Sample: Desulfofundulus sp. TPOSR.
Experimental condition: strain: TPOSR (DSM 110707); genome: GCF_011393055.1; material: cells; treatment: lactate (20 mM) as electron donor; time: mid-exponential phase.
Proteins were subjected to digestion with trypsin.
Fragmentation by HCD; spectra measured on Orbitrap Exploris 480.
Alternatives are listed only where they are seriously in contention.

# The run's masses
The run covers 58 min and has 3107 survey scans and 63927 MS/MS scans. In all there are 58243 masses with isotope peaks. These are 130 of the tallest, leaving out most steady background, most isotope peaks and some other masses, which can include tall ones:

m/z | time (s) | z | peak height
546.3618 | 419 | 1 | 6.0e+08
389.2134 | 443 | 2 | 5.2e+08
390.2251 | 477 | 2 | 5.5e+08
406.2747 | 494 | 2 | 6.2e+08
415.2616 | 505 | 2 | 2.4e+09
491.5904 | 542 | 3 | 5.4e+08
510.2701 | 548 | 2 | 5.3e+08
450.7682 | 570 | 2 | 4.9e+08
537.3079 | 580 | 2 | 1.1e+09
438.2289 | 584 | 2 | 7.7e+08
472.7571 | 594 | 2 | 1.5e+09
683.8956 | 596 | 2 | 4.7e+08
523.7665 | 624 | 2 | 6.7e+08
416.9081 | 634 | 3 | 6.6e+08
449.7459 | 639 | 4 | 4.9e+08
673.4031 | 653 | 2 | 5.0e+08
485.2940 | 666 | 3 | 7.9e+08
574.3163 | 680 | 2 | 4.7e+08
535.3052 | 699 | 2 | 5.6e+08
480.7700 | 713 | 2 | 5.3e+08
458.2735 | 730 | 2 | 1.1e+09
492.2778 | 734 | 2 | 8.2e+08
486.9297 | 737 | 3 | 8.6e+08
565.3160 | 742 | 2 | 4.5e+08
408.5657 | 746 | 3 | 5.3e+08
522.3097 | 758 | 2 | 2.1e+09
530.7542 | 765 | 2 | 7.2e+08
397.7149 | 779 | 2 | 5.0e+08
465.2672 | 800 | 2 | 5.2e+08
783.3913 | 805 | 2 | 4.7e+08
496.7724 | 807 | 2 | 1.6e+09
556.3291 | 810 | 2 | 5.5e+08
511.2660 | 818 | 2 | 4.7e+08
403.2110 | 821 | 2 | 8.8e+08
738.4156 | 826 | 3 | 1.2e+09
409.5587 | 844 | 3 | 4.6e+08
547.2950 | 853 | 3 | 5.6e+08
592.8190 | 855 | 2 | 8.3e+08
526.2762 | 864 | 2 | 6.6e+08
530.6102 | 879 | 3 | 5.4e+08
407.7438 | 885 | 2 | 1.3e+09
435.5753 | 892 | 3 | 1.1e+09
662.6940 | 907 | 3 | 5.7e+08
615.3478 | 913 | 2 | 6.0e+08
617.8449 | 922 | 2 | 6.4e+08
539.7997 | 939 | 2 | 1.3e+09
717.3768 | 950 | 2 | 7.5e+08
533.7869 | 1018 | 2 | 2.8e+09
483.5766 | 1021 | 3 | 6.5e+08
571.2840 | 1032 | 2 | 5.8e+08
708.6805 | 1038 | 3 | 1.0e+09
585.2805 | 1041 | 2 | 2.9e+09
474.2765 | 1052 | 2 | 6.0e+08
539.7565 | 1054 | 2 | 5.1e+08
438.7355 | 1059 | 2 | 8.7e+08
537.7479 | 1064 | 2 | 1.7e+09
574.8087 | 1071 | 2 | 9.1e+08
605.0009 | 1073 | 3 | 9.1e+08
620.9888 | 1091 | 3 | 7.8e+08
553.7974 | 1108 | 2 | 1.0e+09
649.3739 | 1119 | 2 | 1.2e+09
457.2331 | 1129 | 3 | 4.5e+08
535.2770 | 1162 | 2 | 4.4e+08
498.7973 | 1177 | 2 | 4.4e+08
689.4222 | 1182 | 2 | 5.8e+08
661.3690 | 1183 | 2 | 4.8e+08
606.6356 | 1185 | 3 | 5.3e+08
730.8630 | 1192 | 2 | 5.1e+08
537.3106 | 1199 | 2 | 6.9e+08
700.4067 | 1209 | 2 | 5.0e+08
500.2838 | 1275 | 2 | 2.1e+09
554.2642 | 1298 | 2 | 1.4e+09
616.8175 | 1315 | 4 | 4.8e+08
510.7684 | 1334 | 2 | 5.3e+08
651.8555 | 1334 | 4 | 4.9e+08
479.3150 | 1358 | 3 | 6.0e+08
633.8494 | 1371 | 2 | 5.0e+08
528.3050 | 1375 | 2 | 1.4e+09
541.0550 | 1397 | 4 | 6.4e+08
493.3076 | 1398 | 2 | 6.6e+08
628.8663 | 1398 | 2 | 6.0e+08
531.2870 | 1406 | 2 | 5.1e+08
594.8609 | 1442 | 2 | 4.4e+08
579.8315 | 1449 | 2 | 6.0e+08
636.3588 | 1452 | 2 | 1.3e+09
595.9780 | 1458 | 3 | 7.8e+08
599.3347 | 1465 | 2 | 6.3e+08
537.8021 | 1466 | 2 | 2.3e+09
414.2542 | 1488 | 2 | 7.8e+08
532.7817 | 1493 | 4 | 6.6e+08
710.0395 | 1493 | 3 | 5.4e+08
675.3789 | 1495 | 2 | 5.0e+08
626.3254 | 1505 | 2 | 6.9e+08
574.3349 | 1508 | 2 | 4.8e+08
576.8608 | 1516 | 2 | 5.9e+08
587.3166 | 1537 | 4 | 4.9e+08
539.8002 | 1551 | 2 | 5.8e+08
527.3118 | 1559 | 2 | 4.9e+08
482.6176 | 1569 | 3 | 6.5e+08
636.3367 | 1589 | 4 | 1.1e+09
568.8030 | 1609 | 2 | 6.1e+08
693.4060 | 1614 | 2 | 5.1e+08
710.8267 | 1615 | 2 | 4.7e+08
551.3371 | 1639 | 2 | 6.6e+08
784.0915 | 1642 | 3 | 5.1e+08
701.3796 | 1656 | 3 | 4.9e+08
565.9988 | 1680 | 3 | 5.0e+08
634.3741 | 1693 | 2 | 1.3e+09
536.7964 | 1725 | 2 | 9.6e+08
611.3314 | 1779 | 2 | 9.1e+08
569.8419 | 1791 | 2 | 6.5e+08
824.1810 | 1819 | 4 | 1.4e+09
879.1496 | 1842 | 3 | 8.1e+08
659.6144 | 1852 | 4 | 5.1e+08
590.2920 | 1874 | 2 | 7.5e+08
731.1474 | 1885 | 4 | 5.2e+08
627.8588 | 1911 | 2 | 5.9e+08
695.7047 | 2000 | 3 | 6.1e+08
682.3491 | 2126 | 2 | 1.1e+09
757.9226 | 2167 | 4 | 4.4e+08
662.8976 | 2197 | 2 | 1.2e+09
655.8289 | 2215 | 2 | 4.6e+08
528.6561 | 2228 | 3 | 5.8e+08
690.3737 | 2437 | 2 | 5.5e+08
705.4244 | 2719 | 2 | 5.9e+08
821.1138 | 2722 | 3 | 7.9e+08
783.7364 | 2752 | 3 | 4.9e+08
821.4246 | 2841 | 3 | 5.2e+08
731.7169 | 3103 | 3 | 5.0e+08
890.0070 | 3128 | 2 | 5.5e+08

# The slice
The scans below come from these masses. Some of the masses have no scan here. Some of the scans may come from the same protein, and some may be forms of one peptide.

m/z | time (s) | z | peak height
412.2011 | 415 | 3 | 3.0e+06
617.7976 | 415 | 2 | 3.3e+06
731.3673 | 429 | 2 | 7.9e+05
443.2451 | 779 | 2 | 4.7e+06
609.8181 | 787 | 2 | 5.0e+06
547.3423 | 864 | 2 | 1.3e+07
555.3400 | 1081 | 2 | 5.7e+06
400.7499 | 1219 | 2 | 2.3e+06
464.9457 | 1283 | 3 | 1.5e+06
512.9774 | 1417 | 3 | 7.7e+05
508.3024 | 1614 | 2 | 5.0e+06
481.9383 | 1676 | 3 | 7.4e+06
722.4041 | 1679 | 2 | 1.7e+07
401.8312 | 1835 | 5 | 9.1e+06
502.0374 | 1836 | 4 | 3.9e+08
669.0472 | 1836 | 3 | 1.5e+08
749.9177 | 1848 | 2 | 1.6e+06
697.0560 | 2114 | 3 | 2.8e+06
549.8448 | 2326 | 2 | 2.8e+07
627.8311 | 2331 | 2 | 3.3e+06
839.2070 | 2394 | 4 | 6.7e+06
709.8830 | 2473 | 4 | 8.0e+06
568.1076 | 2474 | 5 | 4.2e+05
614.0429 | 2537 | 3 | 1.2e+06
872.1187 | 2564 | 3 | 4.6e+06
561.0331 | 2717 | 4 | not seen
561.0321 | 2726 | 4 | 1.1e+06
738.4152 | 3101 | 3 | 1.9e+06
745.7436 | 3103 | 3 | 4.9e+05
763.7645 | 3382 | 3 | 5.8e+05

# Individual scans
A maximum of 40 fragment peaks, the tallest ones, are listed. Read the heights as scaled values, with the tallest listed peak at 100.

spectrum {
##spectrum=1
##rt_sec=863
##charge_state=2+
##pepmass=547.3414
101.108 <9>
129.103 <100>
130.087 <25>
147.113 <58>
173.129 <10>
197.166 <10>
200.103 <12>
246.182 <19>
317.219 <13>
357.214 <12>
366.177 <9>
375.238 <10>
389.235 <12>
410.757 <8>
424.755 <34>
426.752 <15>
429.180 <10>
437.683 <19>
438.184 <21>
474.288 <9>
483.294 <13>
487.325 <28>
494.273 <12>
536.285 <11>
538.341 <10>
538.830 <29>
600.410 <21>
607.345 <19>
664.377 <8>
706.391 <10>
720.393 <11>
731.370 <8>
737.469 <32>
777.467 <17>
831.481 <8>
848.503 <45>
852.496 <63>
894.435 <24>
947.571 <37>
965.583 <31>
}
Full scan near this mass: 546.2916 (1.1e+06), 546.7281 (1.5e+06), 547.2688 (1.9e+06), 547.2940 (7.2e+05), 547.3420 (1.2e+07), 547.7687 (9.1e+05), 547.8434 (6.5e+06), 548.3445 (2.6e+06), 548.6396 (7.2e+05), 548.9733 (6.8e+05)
Assignment: KIDHIGIAVK
Posterior probability: 0.99
Protein: Methylmalonyl-CoA epimerase (SAMN02745219_00418, A0A1M6BJE1, Desulfofundulus thermosubterraneus)
Assignments: 101.11 a1 | 129.10 y1-H2O | 130.09 y1-NH3 | 147.11 y1 | 246.18 y2 | 317.22 y3 | 357.21 b3 | 366.18 int. IDH | 389.24 b7²⁺ | 424.76 b8²⁺ | 426.75 y8²⁺ | 474.29 b9²⁺ | 483.29 y9²⁺ | 487.33 y5 | 494.27 b4 | 538.34 prec-H2O²⁺ | 538.83 prec-NH3²⁺ | 600.41 y6 | 664.38 b6 | 737.47 y7 | 777.47 b7 | 831.48 b8-NH3 | 848.50 b8 | 852.50 y8 | 947.57 b9 | 965.58 y9

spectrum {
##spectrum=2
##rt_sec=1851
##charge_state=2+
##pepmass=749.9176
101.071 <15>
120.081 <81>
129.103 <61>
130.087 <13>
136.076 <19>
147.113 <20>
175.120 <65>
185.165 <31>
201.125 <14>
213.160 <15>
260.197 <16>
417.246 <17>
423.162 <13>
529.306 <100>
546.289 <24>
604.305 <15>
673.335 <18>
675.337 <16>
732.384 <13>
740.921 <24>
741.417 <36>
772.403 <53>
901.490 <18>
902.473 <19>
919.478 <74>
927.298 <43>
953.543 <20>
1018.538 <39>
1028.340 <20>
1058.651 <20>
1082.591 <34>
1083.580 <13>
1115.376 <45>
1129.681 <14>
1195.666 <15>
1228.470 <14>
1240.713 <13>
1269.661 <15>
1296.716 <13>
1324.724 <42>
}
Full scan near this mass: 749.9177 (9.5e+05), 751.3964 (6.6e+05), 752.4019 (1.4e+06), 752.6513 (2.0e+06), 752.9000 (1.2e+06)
Assignment: VLNDRLLEELER
Posterior probability: 0.99
Protein: Global transcriptional regulator CodY (codY, A0A1M6EYE4, Desulfofundulus thermosubterraneus)
Assignments: 175.12 y1 | 185.17 a2 | 213.16 b2 | 417.25 y3 | 529.31 y8²⁺ | 546.29 y4 | 675.34 y5 | 740.92 prec-H2O²⁺ | 741.42 prec-H2O²⁺ 13C | 901.49 y7 | 953.54 b8 | 1082.59 b9 | 1195.67 b10 | 1269.66 y10-NH3 | 1296.72 a11 | 1324.72 b11

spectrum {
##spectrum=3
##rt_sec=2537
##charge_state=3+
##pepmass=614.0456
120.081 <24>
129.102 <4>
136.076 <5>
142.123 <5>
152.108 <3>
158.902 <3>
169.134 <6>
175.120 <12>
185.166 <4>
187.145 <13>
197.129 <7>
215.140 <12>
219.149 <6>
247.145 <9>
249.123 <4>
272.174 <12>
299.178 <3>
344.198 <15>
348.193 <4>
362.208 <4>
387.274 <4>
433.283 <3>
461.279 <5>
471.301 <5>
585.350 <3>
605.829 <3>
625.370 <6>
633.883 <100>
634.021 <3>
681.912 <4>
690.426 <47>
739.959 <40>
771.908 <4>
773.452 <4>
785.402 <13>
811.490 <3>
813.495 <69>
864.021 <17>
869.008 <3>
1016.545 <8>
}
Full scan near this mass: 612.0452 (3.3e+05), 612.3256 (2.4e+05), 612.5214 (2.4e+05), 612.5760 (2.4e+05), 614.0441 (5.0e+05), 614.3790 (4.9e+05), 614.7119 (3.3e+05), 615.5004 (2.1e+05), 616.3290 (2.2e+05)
Assignment: LTFVLPVEIGRVEIVR
Posterior probability: 0.99
Protein: 3-dehydroquinate synthase (aroB, A0A1M6GFB4, Desulfofundulus thermosubterraneus)
Assignments: 120.08 immonium F | 175.12 y1 | 187.15 a2 | 197.13 b2-H2O | 215.14 b2 | 219.15 int. FV-CO | 247.15 int. FV | 249.12 int. TF | 344.20 b3-H2O | 348.19 int. TFV | 362.21 b3 | 387.27 y3 | 433.28 a4 | 461.28 b4 | 471.30 y8²⁺ | 625.37 y11-NH3²⁺ | 633.88 y11²⁺ | 681.91 y12-NH3²⁺ | 690.43 y12²⁺ | 739.96 y13²⁺ | 811.49 y7-NH3 | 813.50 y14²⁺ | 864.02 y15²⁺

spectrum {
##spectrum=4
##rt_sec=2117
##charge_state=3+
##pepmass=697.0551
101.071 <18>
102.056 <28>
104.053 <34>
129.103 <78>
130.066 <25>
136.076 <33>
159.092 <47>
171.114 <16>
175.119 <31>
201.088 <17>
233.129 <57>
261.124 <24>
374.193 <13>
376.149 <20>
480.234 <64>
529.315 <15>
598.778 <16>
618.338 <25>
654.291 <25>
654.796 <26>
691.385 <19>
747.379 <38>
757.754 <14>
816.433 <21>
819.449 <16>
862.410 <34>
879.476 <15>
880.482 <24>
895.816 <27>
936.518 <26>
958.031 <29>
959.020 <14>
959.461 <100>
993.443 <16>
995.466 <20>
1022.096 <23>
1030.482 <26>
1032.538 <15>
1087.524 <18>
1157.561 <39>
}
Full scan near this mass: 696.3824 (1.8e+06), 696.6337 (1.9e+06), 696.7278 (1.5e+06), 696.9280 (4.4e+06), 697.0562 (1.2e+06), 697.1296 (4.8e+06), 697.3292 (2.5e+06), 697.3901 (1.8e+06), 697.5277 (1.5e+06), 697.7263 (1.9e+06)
Assignment: GTYIRVLNDRLLEELER
Posterior probability: 0.25
Protein: Global transcriptional regulator CodY (codY, A0A1M6EYE4, Desulfofundulus thermosubterraneus), if the peptide is right
Assignments: 102.06 immonium E | 136.08 immonium Y | 175.12 y1 | 691.39 prec-NH3³⁺ | 819.45 y13-NH3²⁺ | 958.03 b16²⁺ | 1032.54 b9

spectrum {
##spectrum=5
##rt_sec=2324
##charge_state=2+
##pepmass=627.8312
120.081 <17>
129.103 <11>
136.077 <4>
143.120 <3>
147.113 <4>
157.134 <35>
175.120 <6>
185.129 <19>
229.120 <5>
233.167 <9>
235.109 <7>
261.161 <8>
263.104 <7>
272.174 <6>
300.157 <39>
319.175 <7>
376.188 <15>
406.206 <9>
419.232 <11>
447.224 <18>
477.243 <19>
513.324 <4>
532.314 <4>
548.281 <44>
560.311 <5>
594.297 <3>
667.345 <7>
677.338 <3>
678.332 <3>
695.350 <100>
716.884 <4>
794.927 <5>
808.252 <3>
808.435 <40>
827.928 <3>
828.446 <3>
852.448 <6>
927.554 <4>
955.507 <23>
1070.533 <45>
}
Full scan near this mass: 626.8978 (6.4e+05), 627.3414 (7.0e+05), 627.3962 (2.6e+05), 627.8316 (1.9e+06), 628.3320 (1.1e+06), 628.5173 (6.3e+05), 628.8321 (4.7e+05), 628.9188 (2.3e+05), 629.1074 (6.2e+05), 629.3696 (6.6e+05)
Assignment: ALDFLFAASGSR
Posterior probability: 0.99
Protein: Radical SAM core domain-containing protein (SAMN02745219_00865, A0A1M6D8U2, Desulfofundulus thermosubterraneus)
Assignments: 120.08 immonium F | 157.13 a2 | 175.12 y1 | 185.13 b2 | 229.12 int. LD | 233.17 int. FL-CO | 235.11 int. DF-CO | 261.16 int. FL | 263.10 int. DF | 300.16 b3 | 319.18 y3 | 376.19 int. LDF | 406.21 y4 | 419.23 a4 | 447.22 b4 | 477.24 y5 | 532.31 a5 | 548.28 y6 | 560.31 b5 | 677.34 y7-H2O | 695.35 y7 | 808.44 y8 | 955.51 y9 | 1070.53 y10

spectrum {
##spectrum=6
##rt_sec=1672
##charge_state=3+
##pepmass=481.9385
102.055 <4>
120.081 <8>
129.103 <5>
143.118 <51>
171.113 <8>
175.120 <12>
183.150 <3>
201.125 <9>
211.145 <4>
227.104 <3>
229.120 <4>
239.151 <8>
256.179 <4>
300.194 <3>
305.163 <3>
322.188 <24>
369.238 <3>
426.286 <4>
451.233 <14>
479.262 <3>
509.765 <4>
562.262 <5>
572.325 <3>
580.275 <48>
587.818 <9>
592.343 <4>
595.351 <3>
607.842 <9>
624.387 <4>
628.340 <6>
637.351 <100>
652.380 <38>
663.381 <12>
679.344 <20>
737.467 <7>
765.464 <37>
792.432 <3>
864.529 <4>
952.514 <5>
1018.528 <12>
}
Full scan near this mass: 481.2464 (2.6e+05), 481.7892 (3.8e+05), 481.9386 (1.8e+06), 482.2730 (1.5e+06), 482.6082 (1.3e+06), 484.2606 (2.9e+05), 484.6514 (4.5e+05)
Assignment: GIVRPELVEEFR
Posterior probability: 0.99
Protein: Radical SAM core domain-containing protein (SAMN02745219_00865, A0A1M6D8U2, Desulfofundulus thermosubterraneus)
Assignments: 102.06 immonium E | 120.08 immonium F | 143.12 a2 | 171.11 b2 | 175.12 y1 | 201.13 int. VE-CO | 227.10 int. PE | 229.12 int. VE | 256.18 int. VR | 305.16 y2-NH3 | 322.19 y2 | 426.29 b4 | 451.23 y3 | 509.77 y8²⁺ | 562.26 y4-H2O | 580.28 y4 | 587.82 y9²⁺ | 624.39 a6 | 628.34 y10-H2O²⁺ | 637.35 y10²⁺ | 652.38 b6 | 679.34 y5 | 737.47 a7 | 765.46 b7 | 792.43 y6 | 864.53 b8 | 1018.53 y8

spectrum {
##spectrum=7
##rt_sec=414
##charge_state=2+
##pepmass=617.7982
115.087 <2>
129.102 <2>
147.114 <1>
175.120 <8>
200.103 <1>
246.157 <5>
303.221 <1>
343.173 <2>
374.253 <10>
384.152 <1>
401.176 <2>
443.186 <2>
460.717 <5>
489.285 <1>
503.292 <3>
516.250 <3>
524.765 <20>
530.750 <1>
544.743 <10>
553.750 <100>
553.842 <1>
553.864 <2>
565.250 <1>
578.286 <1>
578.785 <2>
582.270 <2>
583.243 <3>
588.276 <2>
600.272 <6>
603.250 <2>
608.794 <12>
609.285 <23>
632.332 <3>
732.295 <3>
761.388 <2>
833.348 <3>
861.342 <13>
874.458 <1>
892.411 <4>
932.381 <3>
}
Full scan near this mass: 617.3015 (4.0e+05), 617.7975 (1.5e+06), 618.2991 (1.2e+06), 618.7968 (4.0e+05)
Assignment: ADRMEEEARK
Posterior probability: 0.99
Protein: Global transcriptional regulator CodY (codY, A0A1M6EYE4, Desulfofundulus thermosubterraneus)
Assignments: 129.10 y1-H2O | 147.11 y1 | 343.17 b3 | 374.25 y3 | 503.29 y4 | 516.25 y8-NH3²⁺ | 524.77 y8²⁺ | 544.74 b9²⁺ | 582.27 y9²⁺ | 603.25 b5 | 608.79 prec-H2O²⁺ | 609.29 prec-NH3²⁺ | 632.33 y5 | 732.30 b6 | 761.39 y6 | 833.35 a7 | 861.34 b7 | 892.41 y7 | 932.38 b8

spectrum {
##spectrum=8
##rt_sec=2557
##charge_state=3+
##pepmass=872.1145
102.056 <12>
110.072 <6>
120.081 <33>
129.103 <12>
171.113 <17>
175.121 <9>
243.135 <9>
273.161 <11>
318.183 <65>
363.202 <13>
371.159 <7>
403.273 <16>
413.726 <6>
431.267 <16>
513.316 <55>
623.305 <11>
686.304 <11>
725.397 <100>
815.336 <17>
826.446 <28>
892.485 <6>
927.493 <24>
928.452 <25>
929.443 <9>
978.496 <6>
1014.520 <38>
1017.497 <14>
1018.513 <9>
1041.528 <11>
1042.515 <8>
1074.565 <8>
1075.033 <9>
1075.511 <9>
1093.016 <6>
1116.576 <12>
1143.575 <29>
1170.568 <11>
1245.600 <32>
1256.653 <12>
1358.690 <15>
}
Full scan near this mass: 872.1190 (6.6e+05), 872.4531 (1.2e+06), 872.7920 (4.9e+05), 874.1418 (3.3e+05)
Assignment: VAFLPTGDSEVELLESTTPDGPIAR
Posterior probability: 0.99
Protein: Methylmalonyl-CoA epimerase (SAMN02745219_00418, A0A1M6BJE1, Desulfofundulus thermosubterraneus)
Assignments: 102.06 immonium E | 120.08 immonium F | 171.11 b2 | 175.12 y1 | 243.14 int. EL | 318.18 b3 | 363.20 y7²⁺ | 371.16 int. PTGD | 403.27 a4 | 413.73 y8²⁺ | 431.27 b4 | 513.32 y5 | 725.40 y7 | 826.45 y8 | 927.49 y9 | 1014.52 y10 | 1017.50 b10 | 1143.58 y11 | 1245.60 b12 | 1256.65 y12 | 1358.69 b13

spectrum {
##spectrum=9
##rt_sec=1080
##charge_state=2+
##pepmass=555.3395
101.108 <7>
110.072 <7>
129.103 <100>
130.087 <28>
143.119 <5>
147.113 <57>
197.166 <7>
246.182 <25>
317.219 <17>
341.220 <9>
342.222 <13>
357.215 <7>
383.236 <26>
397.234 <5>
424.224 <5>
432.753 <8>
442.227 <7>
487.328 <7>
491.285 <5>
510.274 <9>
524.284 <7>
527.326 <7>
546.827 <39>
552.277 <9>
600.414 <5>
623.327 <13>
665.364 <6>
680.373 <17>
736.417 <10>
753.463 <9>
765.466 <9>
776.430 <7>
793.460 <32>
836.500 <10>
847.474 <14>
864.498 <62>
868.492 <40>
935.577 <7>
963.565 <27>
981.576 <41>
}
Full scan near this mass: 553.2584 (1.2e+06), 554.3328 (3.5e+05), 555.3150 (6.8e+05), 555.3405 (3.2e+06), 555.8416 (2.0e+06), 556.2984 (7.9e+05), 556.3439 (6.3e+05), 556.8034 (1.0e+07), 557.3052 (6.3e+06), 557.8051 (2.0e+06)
Against scan 1, the neutral mass is about 16.00 Da heavier. Recurring here: that scan's b3, y1, y2, y3, y5 and y6. Moved by the same mass, divided by the ion's charge: that scan's b4 to 510.27, b6 to 680.37, b7 to 793.46, b7²⁺ to 397.23, b8 to 864.50.
Assignment: KIDH(ox)IGIAVK
Posterior probability: 0.90
Protein: Methylmalonyl-CoA epimerase (SAMN02745219_00418, A0A1M6BJE1, Desulfofundulus thermosubterraneus)
Assignments: 101.11 a1 | 110.07 immonium H | 129.10 y1-H2O | 130.09 y1-NH3 | 147.11 y1 | 246.18 y2 | 317.22 y3 | 341.22 int. GIAV | 357.22 b3 | 397.23 b7²⁺ | 432.75 b8²⁺ | 487.33 y5 | 510.27 b4 | 546.83 prec-NH3²⁺ | 600.41 y6 | 680.37 b6 | 753.46 y7 | 765.47 a7 | 776.43 b7-NH3 | 793.46 b7 | 836.50 a8 | 847.47 b8-NH3 | 864.50 b8 | 868.49 y8 | 935.58 a9 | 963.57 b9 | 981.58 y9

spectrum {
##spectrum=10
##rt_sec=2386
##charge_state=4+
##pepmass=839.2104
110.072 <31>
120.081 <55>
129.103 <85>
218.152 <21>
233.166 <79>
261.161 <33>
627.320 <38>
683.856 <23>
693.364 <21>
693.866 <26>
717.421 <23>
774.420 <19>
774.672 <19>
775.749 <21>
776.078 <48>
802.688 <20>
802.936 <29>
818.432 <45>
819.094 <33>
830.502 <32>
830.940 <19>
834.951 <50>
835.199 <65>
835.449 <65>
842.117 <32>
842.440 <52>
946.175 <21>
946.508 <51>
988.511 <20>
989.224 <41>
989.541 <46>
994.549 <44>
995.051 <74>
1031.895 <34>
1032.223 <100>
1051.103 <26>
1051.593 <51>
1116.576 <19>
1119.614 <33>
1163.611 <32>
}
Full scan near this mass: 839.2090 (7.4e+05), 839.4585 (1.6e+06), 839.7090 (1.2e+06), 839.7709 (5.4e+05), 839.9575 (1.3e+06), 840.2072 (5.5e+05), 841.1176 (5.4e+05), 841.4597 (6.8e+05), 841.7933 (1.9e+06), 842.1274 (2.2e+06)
Assignment: FIEKNGEGIQHIAFRVENLEQALEELKAK
Posterior probability: 0.90
Protein: Methylmalonyl-CoA epimerase (SAMN02745219_00418, A0A1M6BJE1, Desulfofundulus thermosubterraneus)
Assignments: 110.07 immonium H | 120.08 immonium F | 129.10 y1-H2O | 218.15 y2 | 233.17 a2 | 261.16 b2 | 627.32 b11²⁺ | 683.86 b12²⁺ | 717.42 y6 | 775.75 b20³⁺ | 776.08 b20³⁺ 13C | 818.43 b21³⁺ | 830.50 y7 | 834.95 prec-NH3⁴⁺ | 835.20 prec-NH3⁴⁺ 13C | 835.45 prec-NH3⁴⁺ 13C2 | 842.12 b22³⁺ | 946.18 y25³⁺ | 946.51 y25³⁺ 13C | 988.51 b9 | 994.55 y17²⁺ | 995.05 y17²⁺ 13C | 1031.90 y27³⁺ | 1032.22 y27³⁺ 13C | 1051.10 y18²⁺ | 1116.58 b10 | 1119.61 y19²⁺

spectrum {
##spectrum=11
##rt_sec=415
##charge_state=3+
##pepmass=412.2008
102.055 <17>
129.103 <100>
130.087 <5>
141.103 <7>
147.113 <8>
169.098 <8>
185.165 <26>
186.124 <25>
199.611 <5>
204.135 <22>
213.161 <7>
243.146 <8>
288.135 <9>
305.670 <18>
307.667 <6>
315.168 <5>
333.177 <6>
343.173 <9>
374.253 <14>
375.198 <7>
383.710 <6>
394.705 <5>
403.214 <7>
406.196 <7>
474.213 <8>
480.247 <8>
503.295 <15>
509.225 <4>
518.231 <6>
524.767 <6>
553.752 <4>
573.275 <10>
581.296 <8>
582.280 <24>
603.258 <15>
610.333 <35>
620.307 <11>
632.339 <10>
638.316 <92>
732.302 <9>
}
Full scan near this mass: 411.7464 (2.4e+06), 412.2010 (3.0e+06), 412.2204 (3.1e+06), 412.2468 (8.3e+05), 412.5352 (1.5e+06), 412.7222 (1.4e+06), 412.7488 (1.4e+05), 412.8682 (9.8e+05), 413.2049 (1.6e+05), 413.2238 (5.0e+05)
The same neutral mass as scan 7, at another charge and at about the same time. Shared peaks include that scan's b5, b6, y1, y3, y4, y5, y8²⁺ and y9²⁺.
Assignment: ADRMEEEARK
Posterior probability: 0.99
Protein: Global transcriptional regulator CodY (codY, A0A1M6EYE4, Desulfofundulus thermosubterraneus)
Assignments: 102.06 immonium E | 129.10 y1-H2O | 130.09 y1-NH3 | 147.11 y1 | 243.15 y4-H2O²⁺ | 307.67 y5-H2O²⁺ | 343.17 b3 | 374.25 y3 | 406.20 prec-H2O³⁺ | 474.21 b4 | 503.30 y4 | 524.77 y8²⁺ | 573.28 y9-H2O²⁺ | 582.28 y9²⁺ | 603.26 b5 | 632.34 y5 | 732.30 b6

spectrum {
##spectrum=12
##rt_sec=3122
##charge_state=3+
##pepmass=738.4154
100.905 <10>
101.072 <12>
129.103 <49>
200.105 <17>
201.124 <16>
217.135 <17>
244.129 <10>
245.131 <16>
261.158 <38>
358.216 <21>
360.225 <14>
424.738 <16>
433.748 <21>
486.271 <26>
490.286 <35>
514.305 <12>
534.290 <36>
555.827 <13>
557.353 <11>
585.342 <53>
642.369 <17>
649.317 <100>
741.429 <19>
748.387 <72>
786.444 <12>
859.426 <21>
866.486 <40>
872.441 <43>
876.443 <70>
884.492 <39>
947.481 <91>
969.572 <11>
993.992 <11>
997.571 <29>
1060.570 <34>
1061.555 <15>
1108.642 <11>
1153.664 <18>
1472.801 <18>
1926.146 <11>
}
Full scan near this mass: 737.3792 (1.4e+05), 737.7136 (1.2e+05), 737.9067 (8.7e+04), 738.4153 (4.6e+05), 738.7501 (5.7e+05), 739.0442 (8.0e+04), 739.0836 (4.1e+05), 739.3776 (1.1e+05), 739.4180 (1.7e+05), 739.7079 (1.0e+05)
Assignment: GVPFIQVPTTLLAQVDSSVGGK
Posterior probability: 0.99
Protein: 3-dehydroquinate synthase (aroB, A0A1M6GFB4, Desulfofundulus thermosubterraneus)
Assignments: 101.07 immonium Q | 129.10 a2 | 200.11 int. AQ | 217.14 int. PF-CO | 244.13 y3-NH3 | 245.13 int. PF | 261.16 y3 | 358.22 int. PFI | 360.23 y4 | 486.27 int. PFIQ | 514.31 b5 | 534.29 y6 | 585.34 int. PFIQV | 642.37 b6 | 649.32 y7 | 741.43 b7 | 748.39 y8 | 786.44 y16²⁺ | 859.43 y9-NH3 | 876.44 y9 | 947.48 y10 | 1060.57 y11 | 1153.66 b11 | 1472.80 y15

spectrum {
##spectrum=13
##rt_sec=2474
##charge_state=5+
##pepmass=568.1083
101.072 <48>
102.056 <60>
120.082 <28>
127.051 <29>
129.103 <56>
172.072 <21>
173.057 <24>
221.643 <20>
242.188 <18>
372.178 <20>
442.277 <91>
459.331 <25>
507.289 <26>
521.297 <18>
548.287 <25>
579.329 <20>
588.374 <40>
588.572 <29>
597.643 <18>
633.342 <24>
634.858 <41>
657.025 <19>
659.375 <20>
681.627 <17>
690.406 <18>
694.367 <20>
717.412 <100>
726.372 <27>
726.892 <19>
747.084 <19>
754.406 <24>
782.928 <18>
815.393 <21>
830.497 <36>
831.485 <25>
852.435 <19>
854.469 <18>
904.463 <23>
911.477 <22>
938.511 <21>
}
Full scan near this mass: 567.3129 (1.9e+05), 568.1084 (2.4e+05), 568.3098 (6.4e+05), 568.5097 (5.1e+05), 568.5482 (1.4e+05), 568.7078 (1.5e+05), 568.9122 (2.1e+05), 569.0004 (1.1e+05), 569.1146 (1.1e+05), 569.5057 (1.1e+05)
Assignment: NGEGIQHIAFRVENLEQALEELKAK
Posterior probability: 0.90
Protein: Methylmalonyl-CoA epimerase (SAMN02745219_00418, A0A1M6BJE1, Desulfofundulus thermosubterraneus)
Assignments: 101.07 immonium Q | 102.06 immonium E | 120.08 immonium F | 129.10 y1-H2O | 172.07 b2 | 372.18 int. LEE | 459.33 y4 | 588.37 y5 | 717.41 y6 | 726.37 b13²⁺ | 830.50 y7 | 904.46 b16²⁺

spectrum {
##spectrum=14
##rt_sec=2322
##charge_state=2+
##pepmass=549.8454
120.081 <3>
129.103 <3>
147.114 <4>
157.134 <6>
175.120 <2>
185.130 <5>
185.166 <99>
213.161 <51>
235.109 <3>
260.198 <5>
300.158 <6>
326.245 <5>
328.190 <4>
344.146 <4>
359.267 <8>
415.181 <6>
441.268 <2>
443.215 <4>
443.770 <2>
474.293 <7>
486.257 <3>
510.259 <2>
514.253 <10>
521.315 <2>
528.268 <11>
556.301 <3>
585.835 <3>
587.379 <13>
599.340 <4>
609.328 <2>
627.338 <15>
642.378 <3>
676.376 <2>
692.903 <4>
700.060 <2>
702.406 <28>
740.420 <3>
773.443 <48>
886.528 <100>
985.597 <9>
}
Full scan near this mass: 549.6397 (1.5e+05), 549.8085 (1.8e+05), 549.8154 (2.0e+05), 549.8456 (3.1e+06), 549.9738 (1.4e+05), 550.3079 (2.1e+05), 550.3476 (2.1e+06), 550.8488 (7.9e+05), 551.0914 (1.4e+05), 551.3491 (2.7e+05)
Assignment: LVLADLDVLK
Posterior probability: 0.99
Protein: 3-dehydroquinate synthase (aroB, A0A1M6GFB4, Desulfofundulus thermosubterraneus)
Assignments: 129.10 y1-H2O | 147.11 y1 | 157.13 int. LA-CO | 185.13 int. LA | 185.17 a2 | 213.16 b2 | 260.20 y2 | 300.16 int. LAD | 326.25 b3 | 328.19 int. LDV | 344.15 int. DLD | 359.27 y3 | 415.18 int. ADLD | 443.22 int. DLDV | 443.77 y8²⁺ | 474.29 y4 | 587.38 y5 | 702.41 y6 | 740.42 b7 | 773.44 y7 | 886.53 y8 | 985.60 y9

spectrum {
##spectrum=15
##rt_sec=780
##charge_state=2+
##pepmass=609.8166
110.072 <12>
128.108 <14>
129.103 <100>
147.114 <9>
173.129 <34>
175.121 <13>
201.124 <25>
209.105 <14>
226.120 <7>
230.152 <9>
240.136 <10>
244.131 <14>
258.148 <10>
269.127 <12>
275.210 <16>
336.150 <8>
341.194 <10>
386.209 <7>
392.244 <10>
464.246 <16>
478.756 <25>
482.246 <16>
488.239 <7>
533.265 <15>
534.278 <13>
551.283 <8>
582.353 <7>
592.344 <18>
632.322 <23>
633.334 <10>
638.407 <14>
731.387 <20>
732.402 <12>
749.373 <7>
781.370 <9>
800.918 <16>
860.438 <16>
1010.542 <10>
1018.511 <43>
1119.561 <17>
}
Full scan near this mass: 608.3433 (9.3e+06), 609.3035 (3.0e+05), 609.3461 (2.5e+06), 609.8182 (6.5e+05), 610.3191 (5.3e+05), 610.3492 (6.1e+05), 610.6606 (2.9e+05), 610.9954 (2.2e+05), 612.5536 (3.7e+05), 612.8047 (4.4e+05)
Assignment: VTGTEVVEEQK
Posterior probability: 0.99
Protein: Methylmalonyl-CoA epimerase (SAMN02745219_00418, A0A1M6BJE1, Desulfofundulus thermosubterraneus)
Assignments: 129.10 y1-H2O | 147.11 y1 | 173.13 a2 | 201.12 b2 | 230.15 a3 | 240.14 b3-H2O | 258.15 b3 | 386.21 y3-H2O | 488.24 b5 | 533.27 y4 | 551.28 y10-H2O²⁺ | 632.32 y5 | 731.39 y6 | 860.44 y7 | 1018.51 y9 | 1119.56 y10

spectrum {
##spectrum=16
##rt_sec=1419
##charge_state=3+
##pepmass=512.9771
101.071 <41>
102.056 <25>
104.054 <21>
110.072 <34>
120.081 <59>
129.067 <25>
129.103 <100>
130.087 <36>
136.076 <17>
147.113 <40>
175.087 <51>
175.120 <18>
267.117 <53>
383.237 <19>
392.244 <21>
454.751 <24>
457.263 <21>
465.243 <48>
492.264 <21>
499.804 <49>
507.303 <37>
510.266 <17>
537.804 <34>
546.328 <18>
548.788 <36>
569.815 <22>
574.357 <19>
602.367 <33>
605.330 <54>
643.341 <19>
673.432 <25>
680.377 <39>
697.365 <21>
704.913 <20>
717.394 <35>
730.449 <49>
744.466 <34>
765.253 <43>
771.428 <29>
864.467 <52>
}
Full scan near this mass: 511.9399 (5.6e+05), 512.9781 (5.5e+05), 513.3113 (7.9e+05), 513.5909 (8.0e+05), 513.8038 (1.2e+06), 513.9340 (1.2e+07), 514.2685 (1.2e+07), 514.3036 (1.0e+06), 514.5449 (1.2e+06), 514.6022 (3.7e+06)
Against scan 9, this peptide measures about 427.25 Da heavier. Recurring here: that scan's b4, b6 and y1. Shifted by that mass: scan 9's y2 to 673.43 (y6 here), y3 to 744.47 (y7 here).
Assignment: KIDH(ox)IGIAVKDLAK
Posterior probability: 0.70
Protein: Methylmalonyl-CoA epimerase (SAMN02745219_00418, A0A1M6BJE1, Desulfofundulus thermosubterraneus), if the peptide is right
Assignments: 110.07 immonium H | 129.10 y1-H2O | 130.09 y1-NH3 | 147.11 y1 | 492.26 b4-H2O | 507.30 prec-NH3³⁺ | 510.27 b4 | 546.33 b10²⁺ | 574.36 y5 | 605.33 b5-H2O | 673.43 y6 | 680.38 b6 | 704.91 y13²⁺ | 744.47 y7

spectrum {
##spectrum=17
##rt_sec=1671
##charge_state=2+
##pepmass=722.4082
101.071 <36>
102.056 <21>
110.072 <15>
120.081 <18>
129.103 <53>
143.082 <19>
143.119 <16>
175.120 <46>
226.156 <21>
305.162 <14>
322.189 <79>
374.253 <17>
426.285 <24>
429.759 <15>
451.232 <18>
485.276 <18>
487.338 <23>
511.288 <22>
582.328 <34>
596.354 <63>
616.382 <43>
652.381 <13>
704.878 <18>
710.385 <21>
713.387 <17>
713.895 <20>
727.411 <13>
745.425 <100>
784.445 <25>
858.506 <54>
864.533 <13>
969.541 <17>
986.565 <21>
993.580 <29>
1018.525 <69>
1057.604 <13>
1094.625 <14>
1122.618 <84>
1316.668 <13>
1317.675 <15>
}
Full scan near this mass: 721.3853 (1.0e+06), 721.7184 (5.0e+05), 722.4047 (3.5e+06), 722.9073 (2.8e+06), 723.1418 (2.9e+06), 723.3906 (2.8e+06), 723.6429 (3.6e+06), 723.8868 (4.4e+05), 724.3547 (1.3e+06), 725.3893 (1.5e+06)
The same neutral mass as scan 6, at another charge and at about the same time. The peaks in common include that scan's b4, b6, b8, y1, y2, y3 and y8.
Assignment: GIVRPELVEEFR
Posterior probability: 0.99
Protein: Radical SAM core domain-containing protein (SAMN02745219_00865, A0A1M6D8U2, Desulfofundulus thermosubterraneus)
Assignments: 102.06 immonium E | 120.08 immonium F | 143.12 a2 | 175.12 y1 | 305.16 y2-NH3 | 322.19 y2 | 426.29 b4 | 451.23 y3 | 652.38 b6 | 713.90 prec-NH3²⁺ | 864.53 b8 | 993.58 b9 | 1018.53 y8 | 1094.63 a10 | 1122.62 b10

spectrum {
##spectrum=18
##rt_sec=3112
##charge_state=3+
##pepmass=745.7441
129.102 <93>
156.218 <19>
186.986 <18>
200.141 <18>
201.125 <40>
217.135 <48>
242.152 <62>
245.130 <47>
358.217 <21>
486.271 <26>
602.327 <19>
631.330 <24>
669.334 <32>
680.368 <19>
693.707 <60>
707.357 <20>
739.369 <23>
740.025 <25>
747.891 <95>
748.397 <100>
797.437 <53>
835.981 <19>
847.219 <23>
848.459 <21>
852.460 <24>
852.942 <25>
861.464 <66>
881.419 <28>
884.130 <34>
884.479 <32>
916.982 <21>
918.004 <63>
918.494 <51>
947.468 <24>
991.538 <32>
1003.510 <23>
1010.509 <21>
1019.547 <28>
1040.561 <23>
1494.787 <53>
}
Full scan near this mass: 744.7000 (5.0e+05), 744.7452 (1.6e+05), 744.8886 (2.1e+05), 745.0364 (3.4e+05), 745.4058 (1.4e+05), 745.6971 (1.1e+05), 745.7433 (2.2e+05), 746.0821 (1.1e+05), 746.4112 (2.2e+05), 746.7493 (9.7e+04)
Assignment: no reliable match

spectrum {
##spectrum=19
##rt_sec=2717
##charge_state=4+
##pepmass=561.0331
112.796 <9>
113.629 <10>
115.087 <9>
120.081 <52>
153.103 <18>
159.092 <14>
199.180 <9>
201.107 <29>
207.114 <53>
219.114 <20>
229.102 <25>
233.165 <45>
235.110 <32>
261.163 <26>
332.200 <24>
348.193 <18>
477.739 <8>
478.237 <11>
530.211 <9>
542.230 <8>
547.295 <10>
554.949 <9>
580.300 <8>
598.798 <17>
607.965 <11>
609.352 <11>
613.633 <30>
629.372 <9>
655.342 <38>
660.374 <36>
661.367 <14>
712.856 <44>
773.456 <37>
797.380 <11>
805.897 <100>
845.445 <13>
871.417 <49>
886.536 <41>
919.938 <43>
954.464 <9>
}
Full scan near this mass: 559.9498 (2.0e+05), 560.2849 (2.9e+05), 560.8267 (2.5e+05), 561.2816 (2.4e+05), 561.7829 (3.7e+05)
Assignment: IFAAPMWDIIEHMEPERR
Posterior probability: 0.99
Protein: Glutamate synthase domain-containing protein 1 (SAMN02745219_02638, A0A1M6JKZ7, Desulfofundulus thermosubterraneus)
Assignments: 120.08 immonium F | 159.09 immonium W | 201.11 int. PM-CO | 219.11 int. FA | 229.10 int. PM | 233.17 a2 | 261.16 b2 | 332.20 b3 | 477.74 y7²⁺ | 478.24 y15⁴⁺ | 530.21 int. PMWD | 598.80 y9²⁺ | 613.63 y14³⁺ | 655.34 y10²⁺ | 712.86 b12²⁺ | 797.38 y12-NH3²⁺ | 805.90 y12²⁺ | 871.42 y13²⁺ | 919.94 y14²⁺ | 954.46 y7

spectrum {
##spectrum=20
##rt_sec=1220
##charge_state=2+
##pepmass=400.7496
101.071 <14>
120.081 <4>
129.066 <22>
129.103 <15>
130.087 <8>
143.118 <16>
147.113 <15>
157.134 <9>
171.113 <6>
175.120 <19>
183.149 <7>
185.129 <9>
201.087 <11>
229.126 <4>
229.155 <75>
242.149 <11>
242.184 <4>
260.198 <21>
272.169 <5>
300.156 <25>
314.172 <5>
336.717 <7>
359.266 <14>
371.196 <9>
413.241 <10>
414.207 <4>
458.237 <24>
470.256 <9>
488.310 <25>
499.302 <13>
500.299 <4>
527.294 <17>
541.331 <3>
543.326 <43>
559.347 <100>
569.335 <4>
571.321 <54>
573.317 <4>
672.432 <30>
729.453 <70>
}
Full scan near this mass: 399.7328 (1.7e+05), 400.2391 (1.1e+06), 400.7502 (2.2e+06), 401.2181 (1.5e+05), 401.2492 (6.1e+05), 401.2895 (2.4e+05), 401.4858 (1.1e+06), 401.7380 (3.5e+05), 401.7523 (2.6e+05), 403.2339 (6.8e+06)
Assignment: AGLAEVIK
Posterior probability: 0.98
Protein: 3-dehydroquinate synthase (aroB, A0A1M6GFB4, Desulfofundulus thermosubterraneus)
Assignments: 101.07 a2 | 129.07 b2 | 129.10 y1-H2O | 130.09 y1-NH3 | 143.12 int. GL-CO | 147.11 y1 | 157.13 int. LA-CO | 171.11 int. GL | 185.13 int. LA | 201.09 int. AE | 242.15 b3 | 260.20 y2 | 300.16 int. AEV | 314.17 int. LAE | 336.72 y6²⁺ | 359.27 y3 | 371.20 int. GLAE | 413.24 int. LAEV | 488.31 y4 | 541.33 y5-H2O | 559.35 y5 | 672.43 y6 | 729.45 y7

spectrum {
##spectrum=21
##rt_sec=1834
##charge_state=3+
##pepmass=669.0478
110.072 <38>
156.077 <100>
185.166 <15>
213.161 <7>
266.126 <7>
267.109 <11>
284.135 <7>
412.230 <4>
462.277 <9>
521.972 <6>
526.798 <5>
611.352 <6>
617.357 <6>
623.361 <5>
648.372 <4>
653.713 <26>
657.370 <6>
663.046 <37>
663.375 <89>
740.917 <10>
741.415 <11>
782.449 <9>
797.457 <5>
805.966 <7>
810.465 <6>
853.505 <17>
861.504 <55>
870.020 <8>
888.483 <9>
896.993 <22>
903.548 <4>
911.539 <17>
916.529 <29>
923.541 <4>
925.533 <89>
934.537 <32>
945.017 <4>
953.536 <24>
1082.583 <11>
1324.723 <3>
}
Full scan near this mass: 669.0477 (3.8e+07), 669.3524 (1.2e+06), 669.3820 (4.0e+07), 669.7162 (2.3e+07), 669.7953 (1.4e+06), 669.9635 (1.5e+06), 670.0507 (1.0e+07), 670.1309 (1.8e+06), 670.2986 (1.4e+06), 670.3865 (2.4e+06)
Relative to scan 2, the neutral mass is about 506.30 Da heavier. Shared peaks include that scan's b2, b8, b9 and b11. Moved by the same mass, divided by the ion's charge: that scan's y3 to 923.54 (y7 here), y8²⁺ to 782.45 (y12²⁺ here).
Assignment: VLNDRLLEELERLKQH
Posterior probability: 0.99
Protein: Global transcriptional regulator CodY (codY, A0A1M6EYE4, Desulfofundulus thermosubterraneus)
Assignments: 110.07 immonium H | 156.08 y1 | 185.17 a2 | 213.16 b2 | 266.13 y2-H2O | 267.11 y2-NH3 | 284.14 y2 | 412.23 y3 | 462.28 y7²⁺ | 526.80 y8²⁺ | 663.05 prec-H2O³⁺ | 663.38 prec-NH3³⁺ | 740.92 b12²⁺ | 741.42 b12²⁺ 13C | 782.45 y12²⁺ | 797.46 b13²⁺ | 810.47 y6 | 861.50 b14²⁺ | 888.48 y14-NH3²⁺ | 896.99 y14²⁺ | 916.53 b15-H2O²⁺ | 923.54 y7 | 925.53 b15²⁺ | 945.02 y15-NH3²⁺ | 953.54 b8 | 1082.58 b9 | 1324.72 b11

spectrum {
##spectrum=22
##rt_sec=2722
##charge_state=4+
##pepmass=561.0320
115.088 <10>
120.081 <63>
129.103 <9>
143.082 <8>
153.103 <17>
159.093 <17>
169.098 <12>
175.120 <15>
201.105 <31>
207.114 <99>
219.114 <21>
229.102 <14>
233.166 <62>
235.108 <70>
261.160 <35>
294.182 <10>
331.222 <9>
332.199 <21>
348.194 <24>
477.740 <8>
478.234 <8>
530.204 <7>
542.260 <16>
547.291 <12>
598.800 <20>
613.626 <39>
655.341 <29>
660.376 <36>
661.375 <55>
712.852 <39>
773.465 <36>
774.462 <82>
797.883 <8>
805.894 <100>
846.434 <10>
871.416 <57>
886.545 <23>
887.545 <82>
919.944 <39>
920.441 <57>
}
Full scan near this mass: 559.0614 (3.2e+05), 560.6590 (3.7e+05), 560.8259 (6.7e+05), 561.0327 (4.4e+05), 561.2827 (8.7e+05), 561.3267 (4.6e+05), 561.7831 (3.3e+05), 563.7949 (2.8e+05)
Same precursor as scan 19 and at about the same time. Recurring here: scan 19's y7²⁺, y9²⁺, y10²⁺, y12²⁺, y13²⁺, y14²⁺, y14³⁺ and y15⁴⁺.
Assignment: IFAAPMWDIIEHMEPERR
Posterior probability: 0.99
Protein: Glutamate synthase domain-containing protein 1 (SAMN02745219_02638, A0A1M6JKZ7, Desulfofundulus thermosubterraneus)
Assignments: 115.09 int. AA-CO | 120.08 immonium F | 143.08 int. AA | 159.09 immonium W | 169.10 int. AP | 175.12 y1 | 201.11 int. PM-CO | 219.11 int. FA | 229.10 int. PM | 233.17 a2 | 261.16 b2 | 331.22 y2 | 332.20 b3 | 477.74 y7²⁺ | 478.23 y15⁴⁺ | 542.26 y8²⁺ | 598.80 y9²⁺ | 613.63 y14³⁺ | 655.34 y10²⁺ | 712.85 b12²⁺ | 805.89 y12²⁺ | 871.42 y13²⁺ | 919.94 y14²⁺ | 920.44 y14²⁺ 13C

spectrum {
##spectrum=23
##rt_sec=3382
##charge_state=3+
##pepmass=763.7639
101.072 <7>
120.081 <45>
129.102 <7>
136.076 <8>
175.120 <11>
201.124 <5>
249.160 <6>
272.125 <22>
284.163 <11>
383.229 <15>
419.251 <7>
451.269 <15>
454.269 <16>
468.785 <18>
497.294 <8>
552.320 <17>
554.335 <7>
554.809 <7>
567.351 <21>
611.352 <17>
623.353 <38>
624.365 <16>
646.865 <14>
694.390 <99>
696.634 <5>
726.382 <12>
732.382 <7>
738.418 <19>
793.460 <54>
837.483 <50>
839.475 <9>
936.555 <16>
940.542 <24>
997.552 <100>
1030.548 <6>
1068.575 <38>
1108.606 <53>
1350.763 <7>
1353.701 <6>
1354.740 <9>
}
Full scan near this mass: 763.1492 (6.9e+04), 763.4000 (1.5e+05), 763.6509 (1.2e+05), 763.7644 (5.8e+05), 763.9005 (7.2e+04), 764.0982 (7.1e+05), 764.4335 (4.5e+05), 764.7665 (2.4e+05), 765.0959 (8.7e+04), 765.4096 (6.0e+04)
Assignment: SPVVALGGGVVGDLAGFVAATYLR
Posterior probability: 0.95
Protein: 3-dehydroquinate synthase (aroB, A0A1M6GFB4, Desulfofundulus thermosubterraneus)
Assignments: 120.08 immonium F | 136.08 immonium Y | 175.12 y1 | 272.13 int. VGD | 284.16 b3 | 383.23 b4 | 451.27 y3 | 454.27 b5 | 552.32 y4 | 567.35 b6 | 623.35 y5 | 624.37 b7 | 694.39 y6 | 738.42 b9 | 793.46 y7 | 837.48 b10 | 936.56 b11 | 940.54 y8 | 997.55 y9 | 1068.58 y10 | 1108.61 b13

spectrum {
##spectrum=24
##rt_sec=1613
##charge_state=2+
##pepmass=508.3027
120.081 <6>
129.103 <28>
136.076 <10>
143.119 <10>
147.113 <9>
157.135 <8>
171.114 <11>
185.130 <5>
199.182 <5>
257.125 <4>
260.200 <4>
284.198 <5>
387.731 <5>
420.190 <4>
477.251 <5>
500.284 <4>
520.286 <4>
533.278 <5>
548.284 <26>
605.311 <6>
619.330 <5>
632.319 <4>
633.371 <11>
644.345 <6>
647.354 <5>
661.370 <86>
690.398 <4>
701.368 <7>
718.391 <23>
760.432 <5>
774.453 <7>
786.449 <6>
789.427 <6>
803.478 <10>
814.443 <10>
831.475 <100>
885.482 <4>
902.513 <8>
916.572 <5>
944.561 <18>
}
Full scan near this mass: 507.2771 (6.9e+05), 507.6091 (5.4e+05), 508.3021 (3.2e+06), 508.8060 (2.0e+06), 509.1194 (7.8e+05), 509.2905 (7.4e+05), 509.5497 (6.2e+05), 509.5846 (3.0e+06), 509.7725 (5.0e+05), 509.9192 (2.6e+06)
Assignment: LAKSPGFPAK
Posterior probability: 0.30
Protein: Helix-turn-helix domain-containing protein (GFC01_14150, A0A6N7IV48, Desulfofundulus thermobenzoicus), if the peptide is right
Assignments: 120.08 immonium F | 129.10 y1-H2O | 147.11 y1 | 157.14 a2 | 185.13 b2 | 814.44 y8-NH3 | 831.48 y8 | 885.48 y9-NH3 | 902.51 y9

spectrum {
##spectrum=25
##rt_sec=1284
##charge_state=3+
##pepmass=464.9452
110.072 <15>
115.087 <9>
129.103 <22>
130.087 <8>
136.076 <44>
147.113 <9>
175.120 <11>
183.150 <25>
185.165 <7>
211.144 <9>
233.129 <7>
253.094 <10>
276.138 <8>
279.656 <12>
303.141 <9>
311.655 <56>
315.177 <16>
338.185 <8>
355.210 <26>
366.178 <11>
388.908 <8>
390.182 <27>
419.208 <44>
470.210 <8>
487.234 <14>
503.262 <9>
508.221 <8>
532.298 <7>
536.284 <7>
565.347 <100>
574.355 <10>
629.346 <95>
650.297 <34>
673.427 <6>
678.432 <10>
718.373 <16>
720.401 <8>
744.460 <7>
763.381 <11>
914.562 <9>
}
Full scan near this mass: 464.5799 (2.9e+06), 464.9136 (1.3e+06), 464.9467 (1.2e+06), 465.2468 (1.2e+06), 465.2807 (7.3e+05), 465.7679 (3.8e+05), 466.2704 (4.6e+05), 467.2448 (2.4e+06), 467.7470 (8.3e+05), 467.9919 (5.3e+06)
Assignment: IDHIGIAVKDLAK
Posterior probability: 0.90
Protein: Methylmalonyl-CoA epimerase (SAMN02745219_00418, A0A1M6BJE1, Desulfofundulus thermosubterraneus)
Assignments: 110.07 immonium H | 129.10 y1-H2O | 130.09 y1-NH3 | 147.11 y1 | 338.19 a3 | 366.18 b3 | 388.91 y11³⁺ | 536.28 b5 | 574.36 y5 | 673.43 y6 | 720.40 b7 | 744.46 y7 | 914.56 y9
Looks chimeric with: M(ox)KNPYLPLPM(ox)R, 3+, precursor 464.58. Ions: 175.12 y1 | 276.14 b2 | 390.18 b3 | 419.21 y3 | 487.23 b4 | 629.35 y5 | 650.30 b5 | 763.38 b6

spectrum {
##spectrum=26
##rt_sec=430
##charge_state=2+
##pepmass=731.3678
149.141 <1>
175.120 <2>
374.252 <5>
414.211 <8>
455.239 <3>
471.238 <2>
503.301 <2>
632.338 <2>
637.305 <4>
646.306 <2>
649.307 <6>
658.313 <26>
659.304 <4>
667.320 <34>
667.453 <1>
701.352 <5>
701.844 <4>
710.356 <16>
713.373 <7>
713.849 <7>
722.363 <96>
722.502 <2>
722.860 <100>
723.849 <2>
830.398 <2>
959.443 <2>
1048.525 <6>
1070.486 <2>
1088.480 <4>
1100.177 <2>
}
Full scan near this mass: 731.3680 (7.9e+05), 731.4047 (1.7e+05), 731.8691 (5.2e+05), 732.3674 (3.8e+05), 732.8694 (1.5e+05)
Relative to scan 7, the neutral mass is about 227.14 Da heavier. Recurring here: that scan's y3, y4 and y5. Shifted by that mass, divided by the ion's charge: that scan's b5 to 830.40 (b7 here), b6 to 959.44 (b8 here), b7 to 1088.48 (b9 here), b9²⁺ to 658.31 (b11²⁺ here).
Assignment: ARADRMEEEARK
Posterior probability: 0.99
Protein: Global transcriptional regulator CodY (codY, A0A1M6EYE4, Desulfofundulus thermosubterraneus)
Assignments: 374.25 y3 | 414.21 b4 | 503.30 y4 | 632.34 y5 | 649.31 b11-H2O²⁺ | 658.31 b11²⁺ | 701.35 b6 | 722.36 prec-H2O²⁺ | 722.86 prec-NH3²⁺ | 830.40 b7 | 959.44 b8 | 1048.53 y8 | 1088.48 b9

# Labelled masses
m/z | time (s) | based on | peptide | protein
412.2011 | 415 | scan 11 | ADRMEEEARK | codY
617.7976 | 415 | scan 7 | ADRMEEEARK | codY
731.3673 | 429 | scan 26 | ARADRMEEEARK | codY
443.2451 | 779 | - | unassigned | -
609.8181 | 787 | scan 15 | VTGTEVVEEQK | Methylmalonyl-CoA epimerase (A0A1M6BJE1)
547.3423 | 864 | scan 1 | KIDHIGIAVK | Methylmalonyl-CoA epimerase (A0A1M6BJE1)
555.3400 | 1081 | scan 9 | KIDH(ox)IGIAVK | Methylmalonyl-CoA epimerase (A0A1M6BJE1)
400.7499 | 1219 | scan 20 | AGLAEVIK | aroB
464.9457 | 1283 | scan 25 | IDHIGIAVKDLAK | Methylmalonyl-CoA epimerase (A0A1M6BJE1)
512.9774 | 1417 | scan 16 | KIDH(ox)IGIAVKDLAK (uncertain) | Methylmalonyl-CoA epimerase (A0A1M6BJE1), if the peptide is right
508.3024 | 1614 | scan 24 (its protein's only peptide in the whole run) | LAKSPGFPAK (only a guess) | Helix-turn-helix domain-containing protein (A0A6N7IV48), if the peptide is right (rests on one peptide)
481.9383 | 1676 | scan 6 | GIVRPELVEEFR | Radical SAM core domain-containing protein (A0A1M6D8U2)
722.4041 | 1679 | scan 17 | GIVRPELVEEFR | Radical SAM core domain-containing protein (A0A1M6D8U2)
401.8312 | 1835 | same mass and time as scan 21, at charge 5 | VLNDRLLEELERLKQH | codY
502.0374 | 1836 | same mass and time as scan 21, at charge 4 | VLNDRLLEELERLKQH | codY
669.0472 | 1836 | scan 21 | VLNDRLLEELERLKQH | codY
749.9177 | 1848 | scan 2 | VLNDRLLEELER | codY
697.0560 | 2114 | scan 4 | GTYIRVLNDRLLEELER (only a guess) | codY, if the peptide is right
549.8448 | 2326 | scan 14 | LVLADLDVLK | aroB
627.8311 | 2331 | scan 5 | ALDFLFAASGSR | Radical SAM core domain-containing protein (A0A1M6D8U2)
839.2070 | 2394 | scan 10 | FIEKNGEGIQHIAFRVENLEQALEELKAK | Methylmalonyl-CoA epimerase (A0A1M6BJE1)
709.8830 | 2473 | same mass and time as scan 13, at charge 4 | NGEGIQHIAFRVENLEQALEELKAK | Methylmalonyl-CoA epimerase (A0A1M6BJE1)
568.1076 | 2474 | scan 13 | NGEGIQHIAFRVENLEQALEELKAK | Methylmalonyl-CoA epimerase (A0A1M6BJE1)
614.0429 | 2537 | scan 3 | LTFVLPVEIGRVEIVR | aroB
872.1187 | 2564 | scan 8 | VAFLPTGDSEVELLESTTPDGPIAR | Methylmalonyl-CoA epimerase (A0A1M6BJE1)
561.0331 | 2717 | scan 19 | IFAAPMWDIIEHMEPERR | Glutamate synthase domain-containing protein 1 (A0A1M6JKZ7)
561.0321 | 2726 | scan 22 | IFAAPMWDIIEHMEPERR | Glutamate synthase domain-containing protein 1 (A0A1M6JKZ7)
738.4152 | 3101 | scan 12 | GVPFIQVPTTLLAQVDSSVGGK | aroB
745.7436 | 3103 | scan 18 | unassigned | -
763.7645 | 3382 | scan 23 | SPVVALGGGVVGDLAGFVAATYLR | aroB

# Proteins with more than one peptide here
- Scans 1, 8, 9, 10, 13, 15 and 25: 6 peptides of Methylmalonyl-CoA epimerase (SAMN02745219_00418, A0A1M6BJE1, Desulfofundulus thermosubterraneus). These scans cover residues 6-19, 32-42 and 45-98 of its 136 residues. Scan 16 may belong here too.
- Scans 2, 7, 11, 21 and 26: 4 peptides of Global transcriptional regulator CodY (codY, A0A1M6EYE4, Desulfofundulus thermosubterraneus). These scans cover residues 159-170 and 246-261 of its 261 residues. Scan 4 may belong here too.
- Scans 3, 12, 14, 20 and 23: 5 peptides of 3-dehydroquinate synthase (aroB, A0A1M6GFB4, Desulfofundulus thermosubterraneus). These scans cover residues 98-143, 163-172, 181-188 and 331-346 of its 362 residues.
- Scans 5, 6 and 17: 2 peptides of Radical SAM core domain-containing protein (SAMN02745219_00865, A0A1M6D8U2, Desulfofundulus thermosubterraneus). These scans cover residues 130-141 and 376-387 of its 451 residues.